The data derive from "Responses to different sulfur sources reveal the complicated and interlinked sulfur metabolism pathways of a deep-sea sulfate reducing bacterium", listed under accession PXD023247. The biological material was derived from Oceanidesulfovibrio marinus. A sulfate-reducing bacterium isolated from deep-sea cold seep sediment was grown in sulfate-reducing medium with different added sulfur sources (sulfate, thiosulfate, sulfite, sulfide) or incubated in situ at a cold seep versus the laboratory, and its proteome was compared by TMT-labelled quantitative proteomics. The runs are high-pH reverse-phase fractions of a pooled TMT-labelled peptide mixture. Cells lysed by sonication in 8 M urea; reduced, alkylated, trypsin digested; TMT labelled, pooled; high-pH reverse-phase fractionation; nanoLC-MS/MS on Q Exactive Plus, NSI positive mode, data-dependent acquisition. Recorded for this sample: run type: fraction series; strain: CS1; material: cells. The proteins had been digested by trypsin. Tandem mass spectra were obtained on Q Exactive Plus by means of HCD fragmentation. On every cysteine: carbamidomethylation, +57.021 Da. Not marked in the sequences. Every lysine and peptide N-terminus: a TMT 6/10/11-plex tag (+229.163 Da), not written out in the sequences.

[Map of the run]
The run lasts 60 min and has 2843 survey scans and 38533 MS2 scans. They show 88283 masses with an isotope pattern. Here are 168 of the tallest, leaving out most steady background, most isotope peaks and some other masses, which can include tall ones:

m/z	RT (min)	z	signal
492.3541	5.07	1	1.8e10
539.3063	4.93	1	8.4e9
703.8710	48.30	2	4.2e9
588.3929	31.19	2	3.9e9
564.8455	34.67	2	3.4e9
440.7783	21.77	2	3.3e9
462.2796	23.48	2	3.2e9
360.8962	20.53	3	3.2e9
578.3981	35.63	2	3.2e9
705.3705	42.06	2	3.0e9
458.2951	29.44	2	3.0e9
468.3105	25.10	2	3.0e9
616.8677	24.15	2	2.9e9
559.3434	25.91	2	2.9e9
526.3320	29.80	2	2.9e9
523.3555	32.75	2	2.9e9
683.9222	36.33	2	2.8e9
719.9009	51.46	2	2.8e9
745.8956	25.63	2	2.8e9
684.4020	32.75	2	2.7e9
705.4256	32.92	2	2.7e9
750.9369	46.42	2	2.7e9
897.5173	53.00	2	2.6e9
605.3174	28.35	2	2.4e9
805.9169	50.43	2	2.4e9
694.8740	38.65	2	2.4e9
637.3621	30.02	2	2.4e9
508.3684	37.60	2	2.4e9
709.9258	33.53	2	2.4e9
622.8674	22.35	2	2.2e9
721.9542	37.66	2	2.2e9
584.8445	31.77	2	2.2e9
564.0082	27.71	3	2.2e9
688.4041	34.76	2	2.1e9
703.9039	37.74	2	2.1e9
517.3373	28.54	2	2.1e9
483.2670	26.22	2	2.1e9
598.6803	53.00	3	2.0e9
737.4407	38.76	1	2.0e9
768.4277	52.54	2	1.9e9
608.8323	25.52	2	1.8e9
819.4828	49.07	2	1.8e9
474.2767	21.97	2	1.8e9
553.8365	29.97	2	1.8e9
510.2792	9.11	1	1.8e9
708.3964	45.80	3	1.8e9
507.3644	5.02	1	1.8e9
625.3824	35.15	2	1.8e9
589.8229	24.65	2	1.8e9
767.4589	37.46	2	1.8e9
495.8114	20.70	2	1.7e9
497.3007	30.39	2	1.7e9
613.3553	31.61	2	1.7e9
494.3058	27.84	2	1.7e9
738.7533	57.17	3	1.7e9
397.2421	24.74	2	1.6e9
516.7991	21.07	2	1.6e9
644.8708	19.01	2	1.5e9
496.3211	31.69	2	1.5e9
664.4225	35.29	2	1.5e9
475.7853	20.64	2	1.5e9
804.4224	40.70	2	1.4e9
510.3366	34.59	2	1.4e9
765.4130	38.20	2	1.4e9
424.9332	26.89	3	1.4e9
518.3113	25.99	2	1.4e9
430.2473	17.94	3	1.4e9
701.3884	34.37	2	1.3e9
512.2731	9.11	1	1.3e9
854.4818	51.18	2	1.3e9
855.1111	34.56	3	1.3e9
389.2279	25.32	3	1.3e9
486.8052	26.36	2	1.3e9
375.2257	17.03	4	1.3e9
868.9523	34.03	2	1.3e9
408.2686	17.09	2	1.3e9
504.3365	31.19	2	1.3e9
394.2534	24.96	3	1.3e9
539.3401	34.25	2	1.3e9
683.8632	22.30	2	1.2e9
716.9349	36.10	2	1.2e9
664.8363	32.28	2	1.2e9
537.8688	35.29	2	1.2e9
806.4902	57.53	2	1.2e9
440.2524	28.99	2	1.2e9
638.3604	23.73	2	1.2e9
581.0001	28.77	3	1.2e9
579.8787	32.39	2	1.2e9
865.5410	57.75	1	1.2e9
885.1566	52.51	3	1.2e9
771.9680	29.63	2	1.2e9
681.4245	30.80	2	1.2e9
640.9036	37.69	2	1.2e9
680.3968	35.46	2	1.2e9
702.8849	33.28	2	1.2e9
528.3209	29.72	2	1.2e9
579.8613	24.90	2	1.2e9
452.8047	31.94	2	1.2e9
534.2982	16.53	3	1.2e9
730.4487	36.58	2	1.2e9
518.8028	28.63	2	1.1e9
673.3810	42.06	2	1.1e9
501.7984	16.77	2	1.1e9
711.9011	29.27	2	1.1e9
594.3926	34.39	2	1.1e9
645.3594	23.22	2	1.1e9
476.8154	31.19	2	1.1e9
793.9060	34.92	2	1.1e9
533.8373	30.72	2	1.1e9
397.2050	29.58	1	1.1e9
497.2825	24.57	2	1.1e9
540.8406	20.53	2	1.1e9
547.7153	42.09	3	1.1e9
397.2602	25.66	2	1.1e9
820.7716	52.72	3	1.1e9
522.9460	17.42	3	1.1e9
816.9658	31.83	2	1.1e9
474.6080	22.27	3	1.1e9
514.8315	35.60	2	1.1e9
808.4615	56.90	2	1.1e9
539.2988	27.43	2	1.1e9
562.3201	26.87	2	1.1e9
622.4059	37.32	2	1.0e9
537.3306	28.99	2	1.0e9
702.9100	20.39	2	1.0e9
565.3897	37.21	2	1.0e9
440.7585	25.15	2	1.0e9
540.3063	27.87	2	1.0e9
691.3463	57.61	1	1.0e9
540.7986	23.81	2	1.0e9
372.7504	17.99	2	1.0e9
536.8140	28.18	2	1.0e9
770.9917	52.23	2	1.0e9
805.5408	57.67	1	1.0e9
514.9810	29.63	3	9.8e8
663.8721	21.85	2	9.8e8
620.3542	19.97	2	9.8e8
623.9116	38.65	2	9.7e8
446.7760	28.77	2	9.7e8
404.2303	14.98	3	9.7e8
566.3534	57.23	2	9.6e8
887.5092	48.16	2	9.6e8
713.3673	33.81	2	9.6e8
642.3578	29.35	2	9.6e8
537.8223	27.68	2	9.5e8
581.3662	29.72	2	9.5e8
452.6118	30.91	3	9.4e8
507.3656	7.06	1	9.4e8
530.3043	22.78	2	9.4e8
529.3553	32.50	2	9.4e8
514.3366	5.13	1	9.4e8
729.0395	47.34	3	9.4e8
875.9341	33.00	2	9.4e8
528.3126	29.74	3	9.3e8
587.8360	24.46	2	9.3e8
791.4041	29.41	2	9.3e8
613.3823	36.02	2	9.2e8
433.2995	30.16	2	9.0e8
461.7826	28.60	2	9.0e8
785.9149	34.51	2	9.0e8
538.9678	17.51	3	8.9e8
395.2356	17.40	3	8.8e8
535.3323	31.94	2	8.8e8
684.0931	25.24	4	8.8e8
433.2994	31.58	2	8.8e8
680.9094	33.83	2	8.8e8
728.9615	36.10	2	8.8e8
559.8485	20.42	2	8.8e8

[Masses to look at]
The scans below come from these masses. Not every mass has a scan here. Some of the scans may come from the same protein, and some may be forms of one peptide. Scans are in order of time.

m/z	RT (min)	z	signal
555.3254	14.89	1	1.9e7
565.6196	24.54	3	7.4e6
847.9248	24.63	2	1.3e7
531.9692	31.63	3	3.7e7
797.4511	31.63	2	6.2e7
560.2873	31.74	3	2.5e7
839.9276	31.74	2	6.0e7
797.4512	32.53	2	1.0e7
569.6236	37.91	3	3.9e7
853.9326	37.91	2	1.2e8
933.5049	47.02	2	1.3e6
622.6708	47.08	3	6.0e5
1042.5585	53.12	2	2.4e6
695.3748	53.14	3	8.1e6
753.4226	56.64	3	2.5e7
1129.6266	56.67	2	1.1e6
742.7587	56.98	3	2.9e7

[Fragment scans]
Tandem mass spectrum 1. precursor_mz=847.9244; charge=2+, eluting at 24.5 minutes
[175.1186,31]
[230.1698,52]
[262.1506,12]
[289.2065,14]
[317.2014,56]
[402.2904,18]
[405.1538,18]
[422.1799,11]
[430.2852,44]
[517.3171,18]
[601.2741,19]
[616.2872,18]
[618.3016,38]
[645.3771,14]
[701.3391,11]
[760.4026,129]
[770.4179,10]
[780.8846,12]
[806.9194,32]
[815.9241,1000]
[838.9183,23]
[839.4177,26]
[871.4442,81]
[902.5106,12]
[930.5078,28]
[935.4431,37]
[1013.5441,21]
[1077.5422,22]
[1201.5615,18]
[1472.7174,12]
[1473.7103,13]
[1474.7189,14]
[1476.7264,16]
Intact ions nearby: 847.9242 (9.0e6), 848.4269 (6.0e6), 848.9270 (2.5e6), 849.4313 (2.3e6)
Peak assignments:
y1: 175.1186
y2: 262.1506
y3: 422.1799
y5: 618.3016
y8: 935.4431
b1: 317.2014
b2: 430.2852
b3: 517.3171
b4: 645.3771
b5: 760.4026
b7: 930.5078
b8: 1077.5422
y3-17: 405.1538
y5-17: 601.2741
y6-64: 701.3391
y8-64: 871.4442
y11-64: 1201.5615
b8-64: 1013.5441
a1: 289.2065
a2: 402.2904
a7: 902.5106
precursor-64^2: 815.9241
precursor-18^2: 838.9183
tag ion: 230.1698
precursor-18^2 isotope: 839.4177
Call: SISQDGLM(+15.99)PVCSR [0.99]

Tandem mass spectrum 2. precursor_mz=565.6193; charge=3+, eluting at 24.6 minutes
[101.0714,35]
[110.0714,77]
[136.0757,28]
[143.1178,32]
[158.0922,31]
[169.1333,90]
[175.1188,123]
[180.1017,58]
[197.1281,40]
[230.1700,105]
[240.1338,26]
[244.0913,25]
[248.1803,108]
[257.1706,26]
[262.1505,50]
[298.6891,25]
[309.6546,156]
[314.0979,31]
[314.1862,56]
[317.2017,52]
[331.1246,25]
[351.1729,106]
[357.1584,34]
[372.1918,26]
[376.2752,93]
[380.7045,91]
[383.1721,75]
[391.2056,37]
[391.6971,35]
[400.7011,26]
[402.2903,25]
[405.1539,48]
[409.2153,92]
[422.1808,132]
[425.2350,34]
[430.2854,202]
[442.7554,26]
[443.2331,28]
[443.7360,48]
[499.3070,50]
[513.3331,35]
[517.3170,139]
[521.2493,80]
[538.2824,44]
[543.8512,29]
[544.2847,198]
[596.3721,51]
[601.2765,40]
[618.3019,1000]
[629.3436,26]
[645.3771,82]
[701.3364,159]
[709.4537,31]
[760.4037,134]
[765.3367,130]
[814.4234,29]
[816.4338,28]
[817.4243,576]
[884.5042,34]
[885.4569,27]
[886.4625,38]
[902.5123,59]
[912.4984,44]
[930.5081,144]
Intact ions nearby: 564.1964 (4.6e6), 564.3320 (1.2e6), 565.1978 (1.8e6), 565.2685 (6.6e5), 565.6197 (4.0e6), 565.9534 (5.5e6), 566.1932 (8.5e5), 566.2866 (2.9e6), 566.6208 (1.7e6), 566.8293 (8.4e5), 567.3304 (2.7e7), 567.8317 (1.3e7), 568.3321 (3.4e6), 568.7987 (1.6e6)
The same neutral mass as scan 1, at another charge and at about the same time. The peaks in common include scan 1's b3, b4, b5, b7, y1, y2, y3 and y5.
Peak assignments:
y1: 175.1188
y2: 262.1505
y3: 422.1808
y4: 521.2493
y5: 618.3019
y5^2: 309.6546
y6: 765.3367
y6^2: 383.1721
b1: 317.2017
b2: 430.2854
b3: 517.3170
b4: 645.3771
b5: 760.4037
b6: 817.4243
b7: 930.5081
y1-17: 158.0922
y3-17: 405.1539
y5-17: 601.2765
y6-64: 701.3364
y6-64^2: 351.1729
y7-64: 814.4234
b3-18: 499.3070
b7-18: 912.4984
a2: 402.2903
a7: 902.5123
precursor-64^3: 544.2847
internal-PV-28: 169.1333
internal-PV: 197.1281
internal-QD: 244.0913
internal-SQD: 331.1246
internal-PVC: 357.1584
imm(Q): 101.0714
tag ion: 230.1700
Call: SISQDGLM(+15.99)PVCSR [0.99]

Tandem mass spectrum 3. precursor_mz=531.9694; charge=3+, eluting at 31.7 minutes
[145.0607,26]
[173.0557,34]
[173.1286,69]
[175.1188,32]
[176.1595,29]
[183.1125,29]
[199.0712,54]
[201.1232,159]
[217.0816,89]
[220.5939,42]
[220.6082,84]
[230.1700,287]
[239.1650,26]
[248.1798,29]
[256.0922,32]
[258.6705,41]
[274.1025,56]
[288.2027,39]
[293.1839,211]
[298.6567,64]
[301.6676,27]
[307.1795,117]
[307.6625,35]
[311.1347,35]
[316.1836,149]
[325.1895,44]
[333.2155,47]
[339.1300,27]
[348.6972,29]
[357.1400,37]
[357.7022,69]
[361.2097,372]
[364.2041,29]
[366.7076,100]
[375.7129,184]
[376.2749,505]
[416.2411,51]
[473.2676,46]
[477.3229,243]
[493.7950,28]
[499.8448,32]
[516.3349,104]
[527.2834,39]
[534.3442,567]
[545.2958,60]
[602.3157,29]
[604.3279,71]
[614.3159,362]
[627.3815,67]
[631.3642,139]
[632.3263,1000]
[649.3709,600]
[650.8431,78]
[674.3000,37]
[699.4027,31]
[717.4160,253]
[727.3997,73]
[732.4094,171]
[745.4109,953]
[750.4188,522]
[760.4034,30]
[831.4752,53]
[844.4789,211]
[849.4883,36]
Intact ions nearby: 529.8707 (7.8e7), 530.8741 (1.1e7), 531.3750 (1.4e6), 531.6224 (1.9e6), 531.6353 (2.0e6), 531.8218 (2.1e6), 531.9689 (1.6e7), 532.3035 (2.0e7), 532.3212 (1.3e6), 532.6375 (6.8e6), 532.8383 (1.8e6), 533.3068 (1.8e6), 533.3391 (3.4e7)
Peak assignments:
y1: 376.2749
y2: 477.3229
y2^2: 239.1650
y3: 534.3442
y4: 649.3709
y4^2: 325.1895
y5: 750.4188
y5^2: 375.7129
y6: 849.4883
b1: 361.2097
b3: 545.2958
b4: 632.3263
b5: 745.4109
b6: 844.4789
y3-18: 516.3349
y3-18^2: 258.6705
y4-18: 631.3642
y4-18^2: 316.1836
y5-18: 732.4094
y5-18^2: 366.7076
y6-18: 831.4752
y6-18^2: 416.2411
b3-18: 527.2834
b4-18: 614.3159
b5-18: 727.3997
a1: 333.2155
a4: 604.3279
a5: 717.4160
internal-N(+0.98)G-28: 145.0607
internal-N(+0.98)G: 173.0557
internal-SI-28: 173.1286
internal-SI-18: 183.1125
internal-TN(+0.98)-18: 199.0712
internal-SI: 201.1232
internal-TN(+0.98): 217.0816
internal-TN(+0.98)G-18: 256.0922
internal-TN(+0.98)G: 274.1025
tag ion: 230.1700
Call: MPSSIVTN(+0.98)GTK [0.99]

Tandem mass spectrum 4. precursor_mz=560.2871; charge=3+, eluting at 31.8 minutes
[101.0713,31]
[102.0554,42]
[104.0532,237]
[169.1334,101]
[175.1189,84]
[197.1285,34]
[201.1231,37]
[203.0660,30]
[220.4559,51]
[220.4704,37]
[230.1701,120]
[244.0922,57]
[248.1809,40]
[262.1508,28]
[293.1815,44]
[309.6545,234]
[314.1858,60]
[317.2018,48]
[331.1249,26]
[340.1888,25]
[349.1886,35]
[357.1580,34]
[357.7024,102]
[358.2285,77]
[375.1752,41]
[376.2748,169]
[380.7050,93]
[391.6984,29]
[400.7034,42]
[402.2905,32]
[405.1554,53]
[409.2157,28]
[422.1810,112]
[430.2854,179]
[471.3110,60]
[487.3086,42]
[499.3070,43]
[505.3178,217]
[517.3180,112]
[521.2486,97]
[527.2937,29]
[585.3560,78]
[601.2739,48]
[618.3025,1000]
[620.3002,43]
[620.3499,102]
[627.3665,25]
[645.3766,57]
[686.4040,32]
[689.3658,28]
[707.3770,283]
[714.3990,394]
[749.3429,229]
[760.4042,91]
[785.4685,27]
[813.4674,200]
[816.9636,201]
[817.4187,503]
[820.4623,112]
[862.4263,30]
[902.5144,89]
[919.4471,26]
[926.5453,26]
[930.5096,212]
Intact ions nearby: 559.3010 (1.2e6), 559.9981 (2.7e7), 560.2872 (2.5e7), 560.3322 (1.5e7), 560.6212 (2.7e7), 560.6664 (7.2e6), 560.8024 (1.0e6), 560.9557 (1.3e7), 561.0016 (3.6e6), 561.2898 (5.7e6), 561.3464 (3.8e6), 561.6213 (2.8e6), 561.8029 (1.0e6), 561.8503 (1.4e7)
Against scan 1, the neutral mass is about 15.99 Da lighter. The peaks in common include that scan's b3, b4, b5, b7, y1, y2, y3 and y5. Shifted by that mass: scan 1's y8 to 919.4471.
Peak assignments:
y1: 175.1189
y2: 262.1508
y3: 422.1810
y4: 521.2486
y5: 618.3025
y5^2: 309.6545
y6: 749.3429
y6^2: 375.1752
y7: 862.4263
y8: 919.4471
b1: 317.2018
b2: 430.2854
b3: 517.3180
b4: 645.3766
b5: 760.4042
b6: 817.4187
b7: 930.5096
y3-17: 405.1554
y5-17: 601.2739
b3-18: 499.3070
b4-18: 627.3665
a2: 402.2905
a7: 902.5144
internal-PV-28: 169.1334
internal-PV: 197.1285
internal-IS: 201.1231
internal-QD: 244.0922
internal-SQD: 331.1249
internal-PVC: 357.1580
imm(Q): 101.0713
imm(M): 104.0532
tag ion: 230.1701
Call: SISQDGLMPVCSR [0.99]

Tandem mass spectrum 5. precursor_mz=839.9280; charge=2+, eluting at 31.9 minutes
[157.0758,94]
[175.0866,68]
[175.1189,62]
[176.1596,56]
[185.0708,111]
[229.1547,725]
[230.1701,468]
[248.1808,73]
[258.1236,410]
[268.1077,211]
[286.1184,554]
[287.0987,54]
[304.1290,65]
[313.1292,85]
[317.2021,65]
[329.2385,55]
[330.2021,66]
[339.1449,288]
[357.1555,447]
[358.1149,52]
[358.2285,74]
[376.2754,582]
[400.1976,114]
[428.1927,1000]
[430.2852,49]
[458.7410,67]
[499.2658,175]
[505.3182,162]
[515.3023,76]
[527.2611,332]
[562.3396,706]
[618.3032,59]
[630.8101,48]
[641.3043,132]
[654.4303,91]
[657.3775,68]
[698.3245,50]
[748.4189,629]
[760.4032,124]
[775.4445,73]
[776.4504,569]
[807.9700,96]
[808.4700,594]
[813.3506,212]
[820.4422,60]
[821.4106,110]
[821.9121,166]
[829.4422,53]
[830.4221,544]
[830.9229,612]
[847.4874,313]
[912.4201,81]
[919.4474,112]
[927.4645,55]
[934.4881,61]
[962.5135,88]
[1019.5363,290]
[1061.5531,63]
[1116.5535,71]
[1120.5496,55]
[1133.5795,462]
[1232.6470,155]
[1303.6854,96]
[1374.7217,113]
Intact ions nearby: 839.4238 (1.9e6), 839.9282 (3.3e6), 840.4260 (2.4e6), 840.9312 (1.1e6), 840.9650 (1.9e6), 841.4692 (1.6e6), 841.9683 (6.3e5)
Same neutral mass as scan 4, at another charge and at about the same time. Shared peaks include that scan's b1, b2, b5, y1, y5 and y8.
Peak assignments:
y1: 175.1189
y5: 618.3032
y8: 919.4474
b1: 317.2021
b2: 430.2852
b5: 760.4032
b8: 1061.5531
precursor-18^2: 830.9229
tag ion: 230.1701
Call: SISQDGLMPVCSR [0.90]

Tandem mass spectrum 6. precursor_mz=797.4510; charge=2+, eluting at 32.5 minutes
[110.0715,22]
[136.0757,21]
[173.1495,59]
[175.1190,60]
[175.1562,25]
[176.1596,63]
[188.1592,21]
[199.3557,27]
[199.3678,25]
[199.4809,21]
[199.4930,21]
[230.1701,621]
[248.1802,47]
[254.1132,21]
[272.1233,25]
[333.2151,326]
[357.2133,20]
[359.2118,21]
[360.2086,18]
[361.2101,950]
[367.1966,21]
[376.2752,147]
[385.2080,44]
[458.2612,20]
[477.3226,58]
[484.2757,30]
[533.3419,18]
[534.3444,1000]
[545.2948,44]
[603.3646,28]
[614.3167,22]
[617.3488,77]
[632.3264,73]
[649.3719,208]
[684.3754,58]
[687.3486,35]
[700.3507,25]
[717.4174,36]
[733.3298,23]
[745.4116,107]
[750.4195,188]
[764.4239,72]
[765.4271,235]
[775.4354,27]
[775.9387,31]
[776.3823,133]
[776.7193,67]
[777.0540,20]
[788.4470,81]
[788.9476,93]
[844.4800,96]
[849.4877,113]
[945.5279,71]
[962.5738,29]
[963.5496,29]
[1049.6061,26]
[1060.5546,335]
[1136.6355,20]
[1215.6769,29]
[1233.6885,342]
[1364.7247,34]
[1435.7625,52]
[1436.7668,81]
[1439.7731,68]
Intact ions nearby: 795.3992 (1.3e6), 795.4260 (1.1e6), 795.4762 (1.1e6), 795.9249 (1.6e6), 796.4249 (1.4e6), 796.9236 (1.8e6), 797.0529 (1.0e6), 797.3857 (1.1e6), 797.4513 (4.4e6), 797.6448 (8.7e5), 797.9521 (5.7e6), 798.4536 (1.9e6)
Same neutral mass as scan 3, in a different charge state. Shared peaks include scan 3's b5, b6, y1, y2, y3, y4, y5 and y6.
Peak assignments:
y1: 376.2752
y2: 477.3226
y3: 534.3444
y4: 649.3719
y5: 750.4195
y6: 849.4877
y7: 962.5738
y8: 1049.6061
y9: 1136.6355
y10: 1233.6885
y10^2: 617.3488
b1: 361.2101
b2: 458.2612
b3: 545.2948
b4: 632.3264
b5: 745.4116
b6: 844.4800
b7: 945.5279
b8: 1060.5546
y5-17^2: 367.1966
y10-18: 1215.6769
b4-18: 614.3167
a1: 333.2151
a5: 717.4174
precursor-18^2: 788.4470
internal-PSS-18: 254.1132
internal-PSS: 272.1233
internal-PSSI: 385.2080
internal-PSSIV: 484.2757
tag ion: 230.1701
precursor-18^2 isotope: 788.9476
Call: MPSSIVTN(+0.98)GTK [0.99]

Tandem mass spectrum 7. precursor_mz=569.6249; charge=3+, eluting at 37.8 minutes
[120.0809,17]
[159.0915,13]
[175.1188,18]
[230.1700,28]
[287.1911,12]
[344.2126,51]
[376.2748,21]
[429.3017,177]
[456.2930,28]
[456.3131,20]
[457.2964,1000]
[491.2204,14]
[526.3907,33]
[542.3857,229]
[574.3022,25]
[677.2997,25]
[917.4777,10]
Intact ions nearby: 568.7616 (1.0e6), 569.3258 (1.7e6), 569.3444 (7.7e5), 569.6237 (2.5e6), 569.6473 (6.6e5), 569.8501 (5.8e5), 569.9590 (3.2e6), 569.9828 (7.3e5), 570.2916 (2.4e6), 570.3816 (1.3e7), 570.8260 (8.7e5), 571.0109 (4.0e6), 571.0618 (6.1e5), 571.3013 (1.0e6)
Peak assignments:
y1: 175.1188
y4: 491.2204
y5: 677.2997
b3: 574.3022
b6: 917.4777
imm(W): 159.0915
tag ion: 230.1700
Call: DQTITEIWNSDR [0.90]

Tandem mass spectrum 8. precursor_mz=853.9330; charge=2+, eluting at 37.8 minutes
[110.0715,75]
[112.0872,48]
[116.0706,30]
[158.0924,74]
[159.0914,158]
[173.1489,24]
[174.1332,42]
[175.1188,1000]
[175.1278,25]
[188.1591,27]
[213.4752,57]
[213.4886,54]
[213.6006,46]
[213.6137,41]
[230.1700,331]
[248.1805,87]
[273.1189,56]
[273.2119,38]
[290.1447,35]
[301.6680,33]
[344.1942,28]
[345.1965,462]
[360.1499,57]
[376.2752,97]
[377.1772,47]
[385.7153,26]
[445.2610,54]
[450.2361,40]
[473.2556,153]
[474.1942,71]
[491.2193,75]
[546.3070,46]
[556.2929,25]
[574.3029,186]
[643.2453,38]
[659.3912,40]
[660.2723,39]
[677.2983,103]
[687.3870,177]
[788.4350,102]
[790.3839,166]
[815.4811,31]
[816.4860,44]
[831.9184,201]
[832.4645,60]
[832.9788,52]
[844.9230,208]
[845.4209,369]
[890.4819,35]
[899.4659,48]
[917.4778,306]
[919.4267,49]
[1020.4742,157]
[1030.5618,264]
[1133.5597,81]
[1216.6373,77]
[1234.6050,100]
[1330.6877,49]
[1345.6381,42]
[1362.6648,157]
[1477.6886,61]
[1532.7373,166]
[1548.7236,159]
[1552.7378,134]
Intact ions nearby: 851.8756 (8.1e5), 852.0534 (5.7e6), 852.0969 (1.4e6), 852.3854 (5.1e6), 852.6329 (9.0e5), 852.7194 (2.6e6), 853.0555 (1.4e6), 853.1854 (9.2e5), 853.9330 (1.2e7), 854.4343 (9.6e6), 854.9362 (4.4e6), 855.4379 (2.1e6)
Same neutral mass as scan 7, at another charge and at about the same time. Recurring here: scan 7's b3, b6, y1, y4 and y5.
Peak assignments:
y1: 175.1188
y2: 290.1447
y3: 377.1772
y4: 491.2193
y5: 677.2983
y6: 790.3839
y7: 919.4267
y8: 1020.4742
y9: 1133.5597
y10: 1234.6050
y11: 1362.6648
b1: 345.1965
b2: 473.2556
b3: 574.3029
b4: 687.3870
b5: 788.4350
b6: 917.4778
b7: 1030.5618
b8: 1216.6373
b9: 1330.6877
b11: 1532.7373
y1-17: 158.0924
y2-17: 273.1189
y3-17: 360.1499
y4-17: 474.1942
y5-17: 660.2723
y11-17: 1345.6381
b3-18: 556.2929
b6-18: 899.4659
a2: 445.2610
a3: 546.3070
a4: 659.3912
precursor-18^2: 844.9230
precursor-17^2: 845.4209
imm(R-17): 112.0872
imm(W): 159.0914
tag ion: 230.1700
Call: DQTITEIWNSDR [0.99]

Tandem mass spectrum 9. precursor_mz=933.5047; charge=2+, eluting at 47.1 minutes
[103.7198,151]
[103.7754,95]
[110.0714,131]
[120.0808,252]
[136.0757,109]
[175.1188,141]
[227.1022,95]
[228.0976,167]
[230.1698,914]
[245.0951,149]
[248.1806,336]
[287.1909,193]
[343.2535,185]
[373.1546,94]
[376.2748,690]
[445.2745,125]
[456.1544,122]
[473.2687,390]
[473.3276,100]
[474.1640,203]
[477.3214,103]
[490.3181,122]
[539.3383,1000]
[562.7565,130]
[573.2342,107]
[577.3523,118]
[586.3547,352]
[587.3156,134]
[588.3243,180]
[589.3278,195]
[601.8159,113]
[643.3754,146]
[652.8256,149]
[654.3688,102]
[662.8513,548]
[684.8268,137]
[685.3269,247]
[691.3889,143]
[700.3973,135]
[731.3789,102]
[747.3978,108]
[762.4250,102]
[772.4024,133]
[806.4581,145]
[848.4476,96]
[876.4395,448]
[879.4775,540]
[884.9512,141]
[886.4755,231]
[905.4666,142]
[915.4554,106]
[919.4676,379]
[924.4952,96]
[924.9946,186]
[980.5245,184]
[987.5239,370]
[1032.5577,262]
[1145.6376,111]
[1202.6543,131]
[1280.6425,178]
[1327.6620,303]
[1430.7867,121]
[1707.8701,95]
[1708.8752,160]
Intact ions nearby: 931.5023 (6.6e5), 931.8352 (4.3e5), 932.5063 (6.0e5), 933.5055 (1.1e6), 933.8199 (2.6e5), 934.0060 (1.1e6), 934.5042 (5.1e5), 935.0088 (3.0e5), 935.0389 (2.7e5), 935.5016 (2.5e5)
Peak assignments:
y1: 376.2748
y2: 539.3383
y3: 654.3688
y5: 879.4775
y6: 980.5245
y9: 1280.6425
b1: 287.1909
b2: 473.2687
b3: 586.3547
b4: 643.3754
b5: 700.3973
b6: 886.4755
b7: 987.5239
b10: 1327.6620
a2: 445.2745
precursor-18^2: 924.4952
precursor-17^2: 924.9946
imm(Y): 136.0757
tag ion: 230.1698
Call: GWIGGWTPQDYK [0.99]

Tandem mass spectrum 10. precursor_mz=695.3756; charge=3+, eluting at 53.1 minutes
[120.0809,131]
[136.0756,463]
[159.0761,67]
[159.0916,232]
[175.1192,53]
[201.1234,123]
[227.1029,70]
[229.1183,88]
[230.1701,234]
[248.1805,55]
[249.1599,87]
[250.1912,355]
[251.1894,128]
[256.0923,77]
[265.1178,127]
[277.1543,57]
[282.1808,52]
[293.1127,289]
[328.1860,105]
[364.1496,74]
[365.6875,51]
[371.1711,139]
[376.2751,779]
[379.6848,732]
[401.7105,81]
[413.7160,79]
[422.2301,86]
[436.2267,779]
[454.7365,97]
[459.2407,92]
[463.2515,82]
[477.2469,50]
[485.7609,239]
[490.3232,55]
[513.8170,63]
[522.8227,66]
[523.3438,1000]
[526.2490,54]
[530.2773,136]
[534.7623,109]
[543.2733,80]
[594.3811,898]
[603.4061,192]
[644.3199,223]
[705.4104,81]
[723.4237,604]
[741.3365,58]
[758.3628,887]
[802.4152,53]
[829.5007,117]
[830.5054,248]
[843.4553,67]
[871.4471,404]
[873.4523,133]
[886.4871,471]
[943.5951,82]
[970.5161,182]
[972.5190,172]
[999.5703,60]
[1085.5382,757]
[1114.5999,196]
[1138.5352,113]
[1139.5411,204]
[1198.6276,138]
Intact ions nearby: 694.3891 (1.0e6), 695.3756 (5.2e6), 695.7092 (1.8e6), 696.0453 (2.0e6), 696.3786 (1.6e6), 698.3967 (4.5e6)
Peak assignments:
y1: 376.2751
y2: 523.3438
y3: 594.3811
y4: 723.4237
y5: 886.4871
y6: 999.5703
y7: 1114.5999
b2: 459.2407
b3: 530.2773
b4: 644.3199
b5: 758.3628
b6: 871.4471
b7: 970.5161
b8: 1085.5382
b9: 1198.6276
y4-18: 705.4104
b5-17: 741.3365
a6: 843.4553
internal-DI-28: 201.1234
internal-DI: 229.1183
internal-IY-28: 249.1599
internal-YE-28: 265.1178
internal-IY: 277.1543
internal-YE: 293.1127
internal-LVD: 328.1860
internal-YEA: 364.1496
imm(F): 120.0809
imm(Y): 136.0756
tag ion: 230.1701
Call: DNANNLVDIYEAFK [0.99]

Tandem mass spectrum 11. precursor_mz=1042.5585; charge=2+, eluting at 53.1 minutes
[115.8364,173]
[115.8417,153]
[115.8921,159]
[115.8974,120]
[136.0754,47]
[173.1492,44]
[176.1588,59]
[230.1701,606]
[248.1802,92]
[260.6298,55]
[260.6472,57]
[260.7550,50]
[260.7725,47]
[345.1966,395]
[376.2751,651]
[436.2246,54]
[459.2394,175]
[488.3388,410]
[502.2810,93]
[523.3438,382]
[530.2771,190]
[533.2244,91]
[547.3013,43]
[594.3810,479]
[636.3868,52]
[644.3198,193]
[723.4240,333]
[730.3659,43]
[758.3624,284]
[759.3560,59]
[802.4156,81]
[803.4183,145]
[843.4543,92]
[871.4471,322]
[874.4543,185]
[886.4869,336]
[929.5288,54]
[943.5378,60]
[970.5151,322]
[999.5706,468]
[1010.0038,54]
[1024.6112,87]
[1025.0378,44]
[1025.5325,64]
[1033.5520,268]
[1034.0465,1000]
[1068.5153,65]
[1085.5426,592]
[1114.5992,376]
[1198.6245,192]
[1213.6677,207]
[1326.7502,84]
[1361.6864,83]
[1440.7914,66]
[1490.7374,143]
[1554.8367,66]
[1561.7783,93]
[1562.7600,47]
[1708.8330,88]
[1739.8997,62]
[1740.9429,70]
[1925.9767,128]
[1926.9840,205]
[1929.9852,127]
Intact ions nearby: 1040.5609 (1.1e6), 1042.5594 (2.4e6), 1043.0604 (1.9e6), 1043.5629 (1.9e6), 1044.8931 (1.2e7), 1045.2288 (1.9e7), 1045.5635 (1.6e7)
Same neutral mass as scan 10, in a different charge state and at about the same time. Shared peaks include scan 10's b9, y1, y2, y3, y4, y5, y6 and y7.
Peak assignments:
y1: 376.2751
y2: 523.3438
y3: 594.3810
y4: 723.4240
y5: 886.4869
y6: 999.5706
y7: 1114.5992
y8: 1213.6677
y9: 1326.7502
y10: 1440.7914
y11: 1554.8367
b1: 345.1966
b2: 459.2394
b3: 530.2771
b4: 644.3198
b5: 758.3624
b6: 871.4471
b7: 970.5151
b8: 1085.5426
b9: 1198.6245
b10: 1361.6864
b11: 1490.7374
b12: 1561.7783
b13: 1708.8330
b8-17: 1068.5153
a3: 502.2810
a5: 730.3659
a6: 843.4543
precursor-18^2: 1033.5520
precursor-17^2: 1034.0465
imm(Y): 136.0754
tag ion: 230.1701
Call: DNANNLVDIYEAFK [0.99]

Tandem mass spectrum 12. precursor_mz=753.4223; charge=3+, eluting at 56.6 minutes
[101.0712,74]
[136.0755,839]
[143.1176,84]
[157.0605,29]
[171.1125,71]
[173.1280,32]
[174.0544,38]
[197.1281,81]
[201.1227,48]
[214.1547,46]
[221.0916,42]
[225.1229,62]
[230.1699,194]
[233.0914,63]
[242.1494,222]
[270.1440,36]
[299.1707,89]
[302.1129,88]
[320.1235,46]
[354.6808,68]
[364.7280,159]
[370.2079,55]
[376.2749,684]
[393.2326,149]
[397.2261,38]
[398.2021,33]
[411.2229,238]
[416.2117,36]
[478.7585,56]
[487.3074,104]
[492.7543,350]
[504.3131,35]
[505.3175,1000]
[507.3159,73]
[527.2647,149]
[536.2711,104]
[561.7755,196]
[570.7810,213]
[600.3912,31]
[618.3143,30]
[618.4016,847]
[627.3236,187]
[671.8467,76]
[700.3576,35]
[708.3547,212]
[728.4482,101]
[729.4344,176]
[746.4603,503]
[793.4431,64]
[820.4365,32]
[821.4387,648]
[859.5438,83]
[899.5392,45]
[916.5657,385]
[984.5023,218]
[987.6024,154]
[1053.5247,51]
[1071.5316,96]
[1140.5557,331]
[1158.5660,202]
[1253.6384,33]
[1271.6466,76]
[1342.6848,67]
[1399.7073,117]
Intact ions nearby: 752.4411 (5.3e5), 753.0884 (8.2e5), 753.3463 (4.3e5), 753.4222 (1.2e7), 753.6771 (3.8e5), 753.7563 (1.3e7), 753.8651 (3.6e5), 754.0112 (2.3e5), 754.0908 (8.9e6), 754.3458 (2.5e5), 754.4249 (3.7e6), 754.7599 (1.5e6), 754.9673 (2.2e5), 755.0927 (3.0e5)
Peak assignments:
y1: 376.2749
y2: 505.3175
y3: 618.4016
y4: 746.4603
y5: 859.5438
y6: 916.5657
y7: 987.6024
b1: 393.2326
b3: 708.3547
b4: 821.4387
b5: 984.5023
b6: 1071.5316
b7: 1158.5660
b8: 1271.6466
b9: 1342.6848
b10: 1399.7073
y2-18: 487.3074
y3-18: 600.3912
y4-18: 728.4482
y4-17: 729.4344
y4-18^2: 364.7280
y6-17: 899.5392
b6-18: 1053.5247
b7-18: 1140.5557
b8-18: 1253.6384
a4: 793.4431
internal-GL-28: 143.1176
internal-GL: 171.1125
internal-SL-28: 173.1280
internal-SL: 201.1227
internal-LQ-28: 214.1547
internal-LQ: 242.1494
internal-GLQ: 299.1707
internal-AGLQ: 370.2079
imm(Q): 101.0712
imm(Y): 136.0755
tag ion: 230.1699
Call: YPW(+31.99)IYSSLAGLQLEK [0.90]

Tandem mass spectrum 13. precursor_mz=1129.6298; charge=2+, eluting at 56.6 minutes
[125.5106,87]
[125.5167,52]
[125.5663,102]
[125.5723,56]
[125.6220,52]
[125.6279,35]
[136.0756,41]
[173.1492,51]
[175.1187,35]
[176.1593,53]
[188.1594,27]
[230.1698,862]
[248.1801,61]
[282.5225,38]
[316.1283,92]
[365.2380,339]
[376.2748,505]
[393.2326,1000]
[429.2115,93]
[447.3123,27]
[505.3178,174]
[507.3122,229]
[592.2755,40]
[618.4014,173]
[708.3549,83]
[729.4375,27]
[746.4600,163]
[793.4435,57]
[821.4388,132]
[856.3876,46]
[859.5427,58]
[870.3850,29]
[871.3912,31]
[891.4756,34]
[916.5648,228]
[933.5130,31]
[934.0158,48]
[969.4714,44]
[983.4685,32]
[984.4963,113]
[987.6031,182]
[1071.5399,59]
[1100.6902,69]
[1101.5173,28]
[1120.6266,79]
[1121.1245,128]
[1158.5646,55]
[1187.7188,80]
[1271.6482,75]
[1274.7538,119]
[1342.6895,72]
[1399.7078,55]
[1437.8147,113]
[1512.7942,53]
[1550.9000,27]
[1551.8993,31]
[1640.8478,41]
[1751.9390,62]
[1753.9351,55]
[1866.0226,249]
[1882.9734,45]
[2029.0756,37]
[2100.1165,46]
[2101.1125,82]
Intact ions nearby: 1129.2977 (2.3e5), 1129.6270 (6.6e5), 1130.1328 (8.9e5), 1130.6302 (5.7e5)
Same neutral mass as scan 12, in a different charge state and at about the same time. Shared peaks include that scan's b10, y1, y2, y3, y4, y5, y6 and y7.
Peak assignments:
y1: 376.2748
y2: 505.3178
y3: 618.4014
y4: 746.4600
y5: 859.5427
y6: 916.5648
y7: 987.6031
y8: 1100.6902
y9: 1187.7188
y10: 1274.7538
y11: 1437.8147
y12: 1550.9000
y14: 1866.0226
y14^2: 933.5130
b1: 393.2326
b3: 708.3549
b4: 821.4388
b5: 984.4963
b6: 1071.5399
b7: 1158.5646
b8: 1271.6482
b9: 1342.6895
b10: 1399.7078
b11: 1512.7942
b12: 1640.8478
b13: 1753.9351
b14: 1882.9734
y4-17: 729.4375
y13-17: 1751.9390
a1: 365.2380
a4: 793.4435
precursor-18^2: 1120.6266
internal-PW(+31.99): 316.1283
internal-PW(+31.99)I: 429.2115
internal-PW(+31.99)IY: 592.2755
imm(Y): 136.0756
tag ion: 230.1698
y14^2 isotope: 934.0158
precursor-18^2 isotope: 1121.1245
y12 isotope: 1551.8993
Call: YPW(+31.99)IYSSLAGLQLEK [0.90]

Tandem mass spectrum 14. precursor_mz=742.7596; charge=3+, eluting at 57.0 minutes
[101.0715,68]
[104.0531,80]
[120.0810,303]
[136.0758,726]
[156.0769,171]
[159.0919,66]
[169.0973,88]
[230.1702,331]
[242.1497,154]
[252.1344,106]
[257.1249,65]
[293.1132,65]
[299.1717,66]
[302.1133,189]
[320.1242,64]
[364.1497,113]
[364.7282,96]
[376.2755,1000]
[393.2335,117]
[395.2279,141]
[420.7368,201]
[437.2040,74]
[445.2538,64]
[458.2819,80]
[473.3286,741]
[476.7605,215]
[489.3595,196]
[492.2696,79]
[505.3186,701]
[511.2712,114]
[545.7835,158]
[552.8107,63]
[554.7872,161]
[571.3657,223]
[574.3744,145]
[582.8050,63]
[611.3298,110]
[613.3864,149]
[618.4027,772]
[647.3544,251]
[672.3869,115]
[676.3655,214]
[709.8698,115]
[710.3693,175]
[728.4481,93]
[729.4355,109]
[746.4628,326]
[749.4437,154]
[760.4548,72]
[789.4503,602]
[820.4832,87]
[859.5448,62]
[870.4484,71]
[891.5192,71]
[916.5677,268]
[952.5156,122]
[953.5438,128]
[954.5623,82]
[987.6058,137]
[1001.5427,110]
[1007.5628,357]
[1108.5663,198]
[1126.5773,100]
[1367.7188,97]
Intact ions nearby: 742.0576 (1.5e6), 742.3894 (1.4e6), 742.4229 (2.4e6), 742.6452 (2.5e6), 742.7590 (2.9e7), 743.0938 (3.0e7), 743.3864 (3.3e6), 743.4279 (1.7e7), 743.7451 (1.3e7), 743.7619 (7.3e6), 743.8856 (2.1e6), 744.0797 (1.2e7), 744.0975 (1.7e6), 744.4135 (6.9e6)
Against scan 13, this peptide measures about 31.99 Da lighter. Shared peaks include that scan's b1, y1, y2, y3, y4, y5, y6 and y7. Moved by the same mass: that scan's b3 to 676.3655, b4 to 789.4503, b5 to 952.5156, b7 to 1126.5773, b10 to 1367.7188.
Peak assignments:
y1: 376.2755
y2: 505.3186
y3: 618.4027
y4: 746.4628
y5: 859.5448
y6: 916.5677
y7: 987.6058
b1: 393.2335
b3: 676.3655
b4: 789.4503
b5: 952.5156
b7: 1126.5773
b10: 1367.7188
y4-18: 728.4481
y4-17: 729.4355
y4-18^2: 364.7282
b7-18: 1108.5663
internal-LQ: 242.1497
internal-GLQ: 299.1717
imm(Q): 101.0715
imm(Y): 136.0758
imm(W): 159.0919
tag ion: 230.1702
Call: YPWIYSSLAGLQLEK [0.99]

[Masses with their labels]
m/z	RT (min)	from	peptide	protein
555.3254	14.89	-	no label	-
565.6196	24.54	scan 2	SISQDGLM(+15.99)PVCSR	Radical SAM protein (A0ABX6NEE4)
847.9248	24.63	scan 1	SISQDGLM(+15.99)PVCSR	Radical SAM protein (A0ABX6NEE4)
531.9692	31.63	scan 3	MPSSIVTN(+0.98)GTK	Radical SAM protein (A0ABX6NEE4)
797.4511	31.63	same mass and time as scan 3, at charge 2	MPSSIVTN(+0.98)GTK	Radical SAM protein (A0ABX6NEE4)
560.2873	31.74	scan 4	SISQDGLMPVCSR	Radical SAM protein (A0ABX6NEE4)
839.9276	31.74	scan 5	SISQDGLMPVCSR	Radical SAM protein (A0ABX6NEE4)
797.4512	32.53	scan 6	MPSSIVTN(+0.98)GTK	Radical SAM protein (A0ABX6NEE4)
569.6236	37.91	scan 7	DQTITEIWNSDR	Radical SAM protein (A0ABX6NEE4)
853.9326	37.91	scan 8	DQTITEIWNSDR	Radical SAM protein (A0ABX6NEE4)
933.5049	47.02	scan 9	GWIGGWTPQDYK	Radical SAM protein (A0ABX6NEE4)
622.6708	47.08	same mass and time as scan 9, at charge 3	GWIGGWTPQDYK	Radical SAM protein (A0ABX6NEE4)
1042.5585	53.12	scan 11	DNANNLVDIYEAFK	Radical SAM protein (A0ABX6NEE4)
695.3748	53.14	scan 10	DNANNLVDIYEAFK	Radical SAM protein (A0ABX6NEE4)
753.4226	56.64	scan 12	YPW(+31.99)IYSSLAGLQLEK	Radical SAM protein (A0ABX6NEE4)
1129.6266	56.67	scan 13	YPW(+31.99)IYSSLAGLQLEK	Radical SAM protein (A0ABX6NEE4)
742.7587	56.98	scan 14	YPWIYSSLAGLQLEK	Radical SAM protein (A0ABX6NEE4)

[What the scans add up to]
- Scans 1, 2, 3, 4, 5, 6, 7, 8, 9, 10, 11, 12, 13 and 14: 6 peptides of Radical SAM protein (E8L03_05555, A0ABX6NEE4). These scans cover residues 22-36, 140-150, 223-236, 275-286, 366-377 and 384-396 of its 403 residues.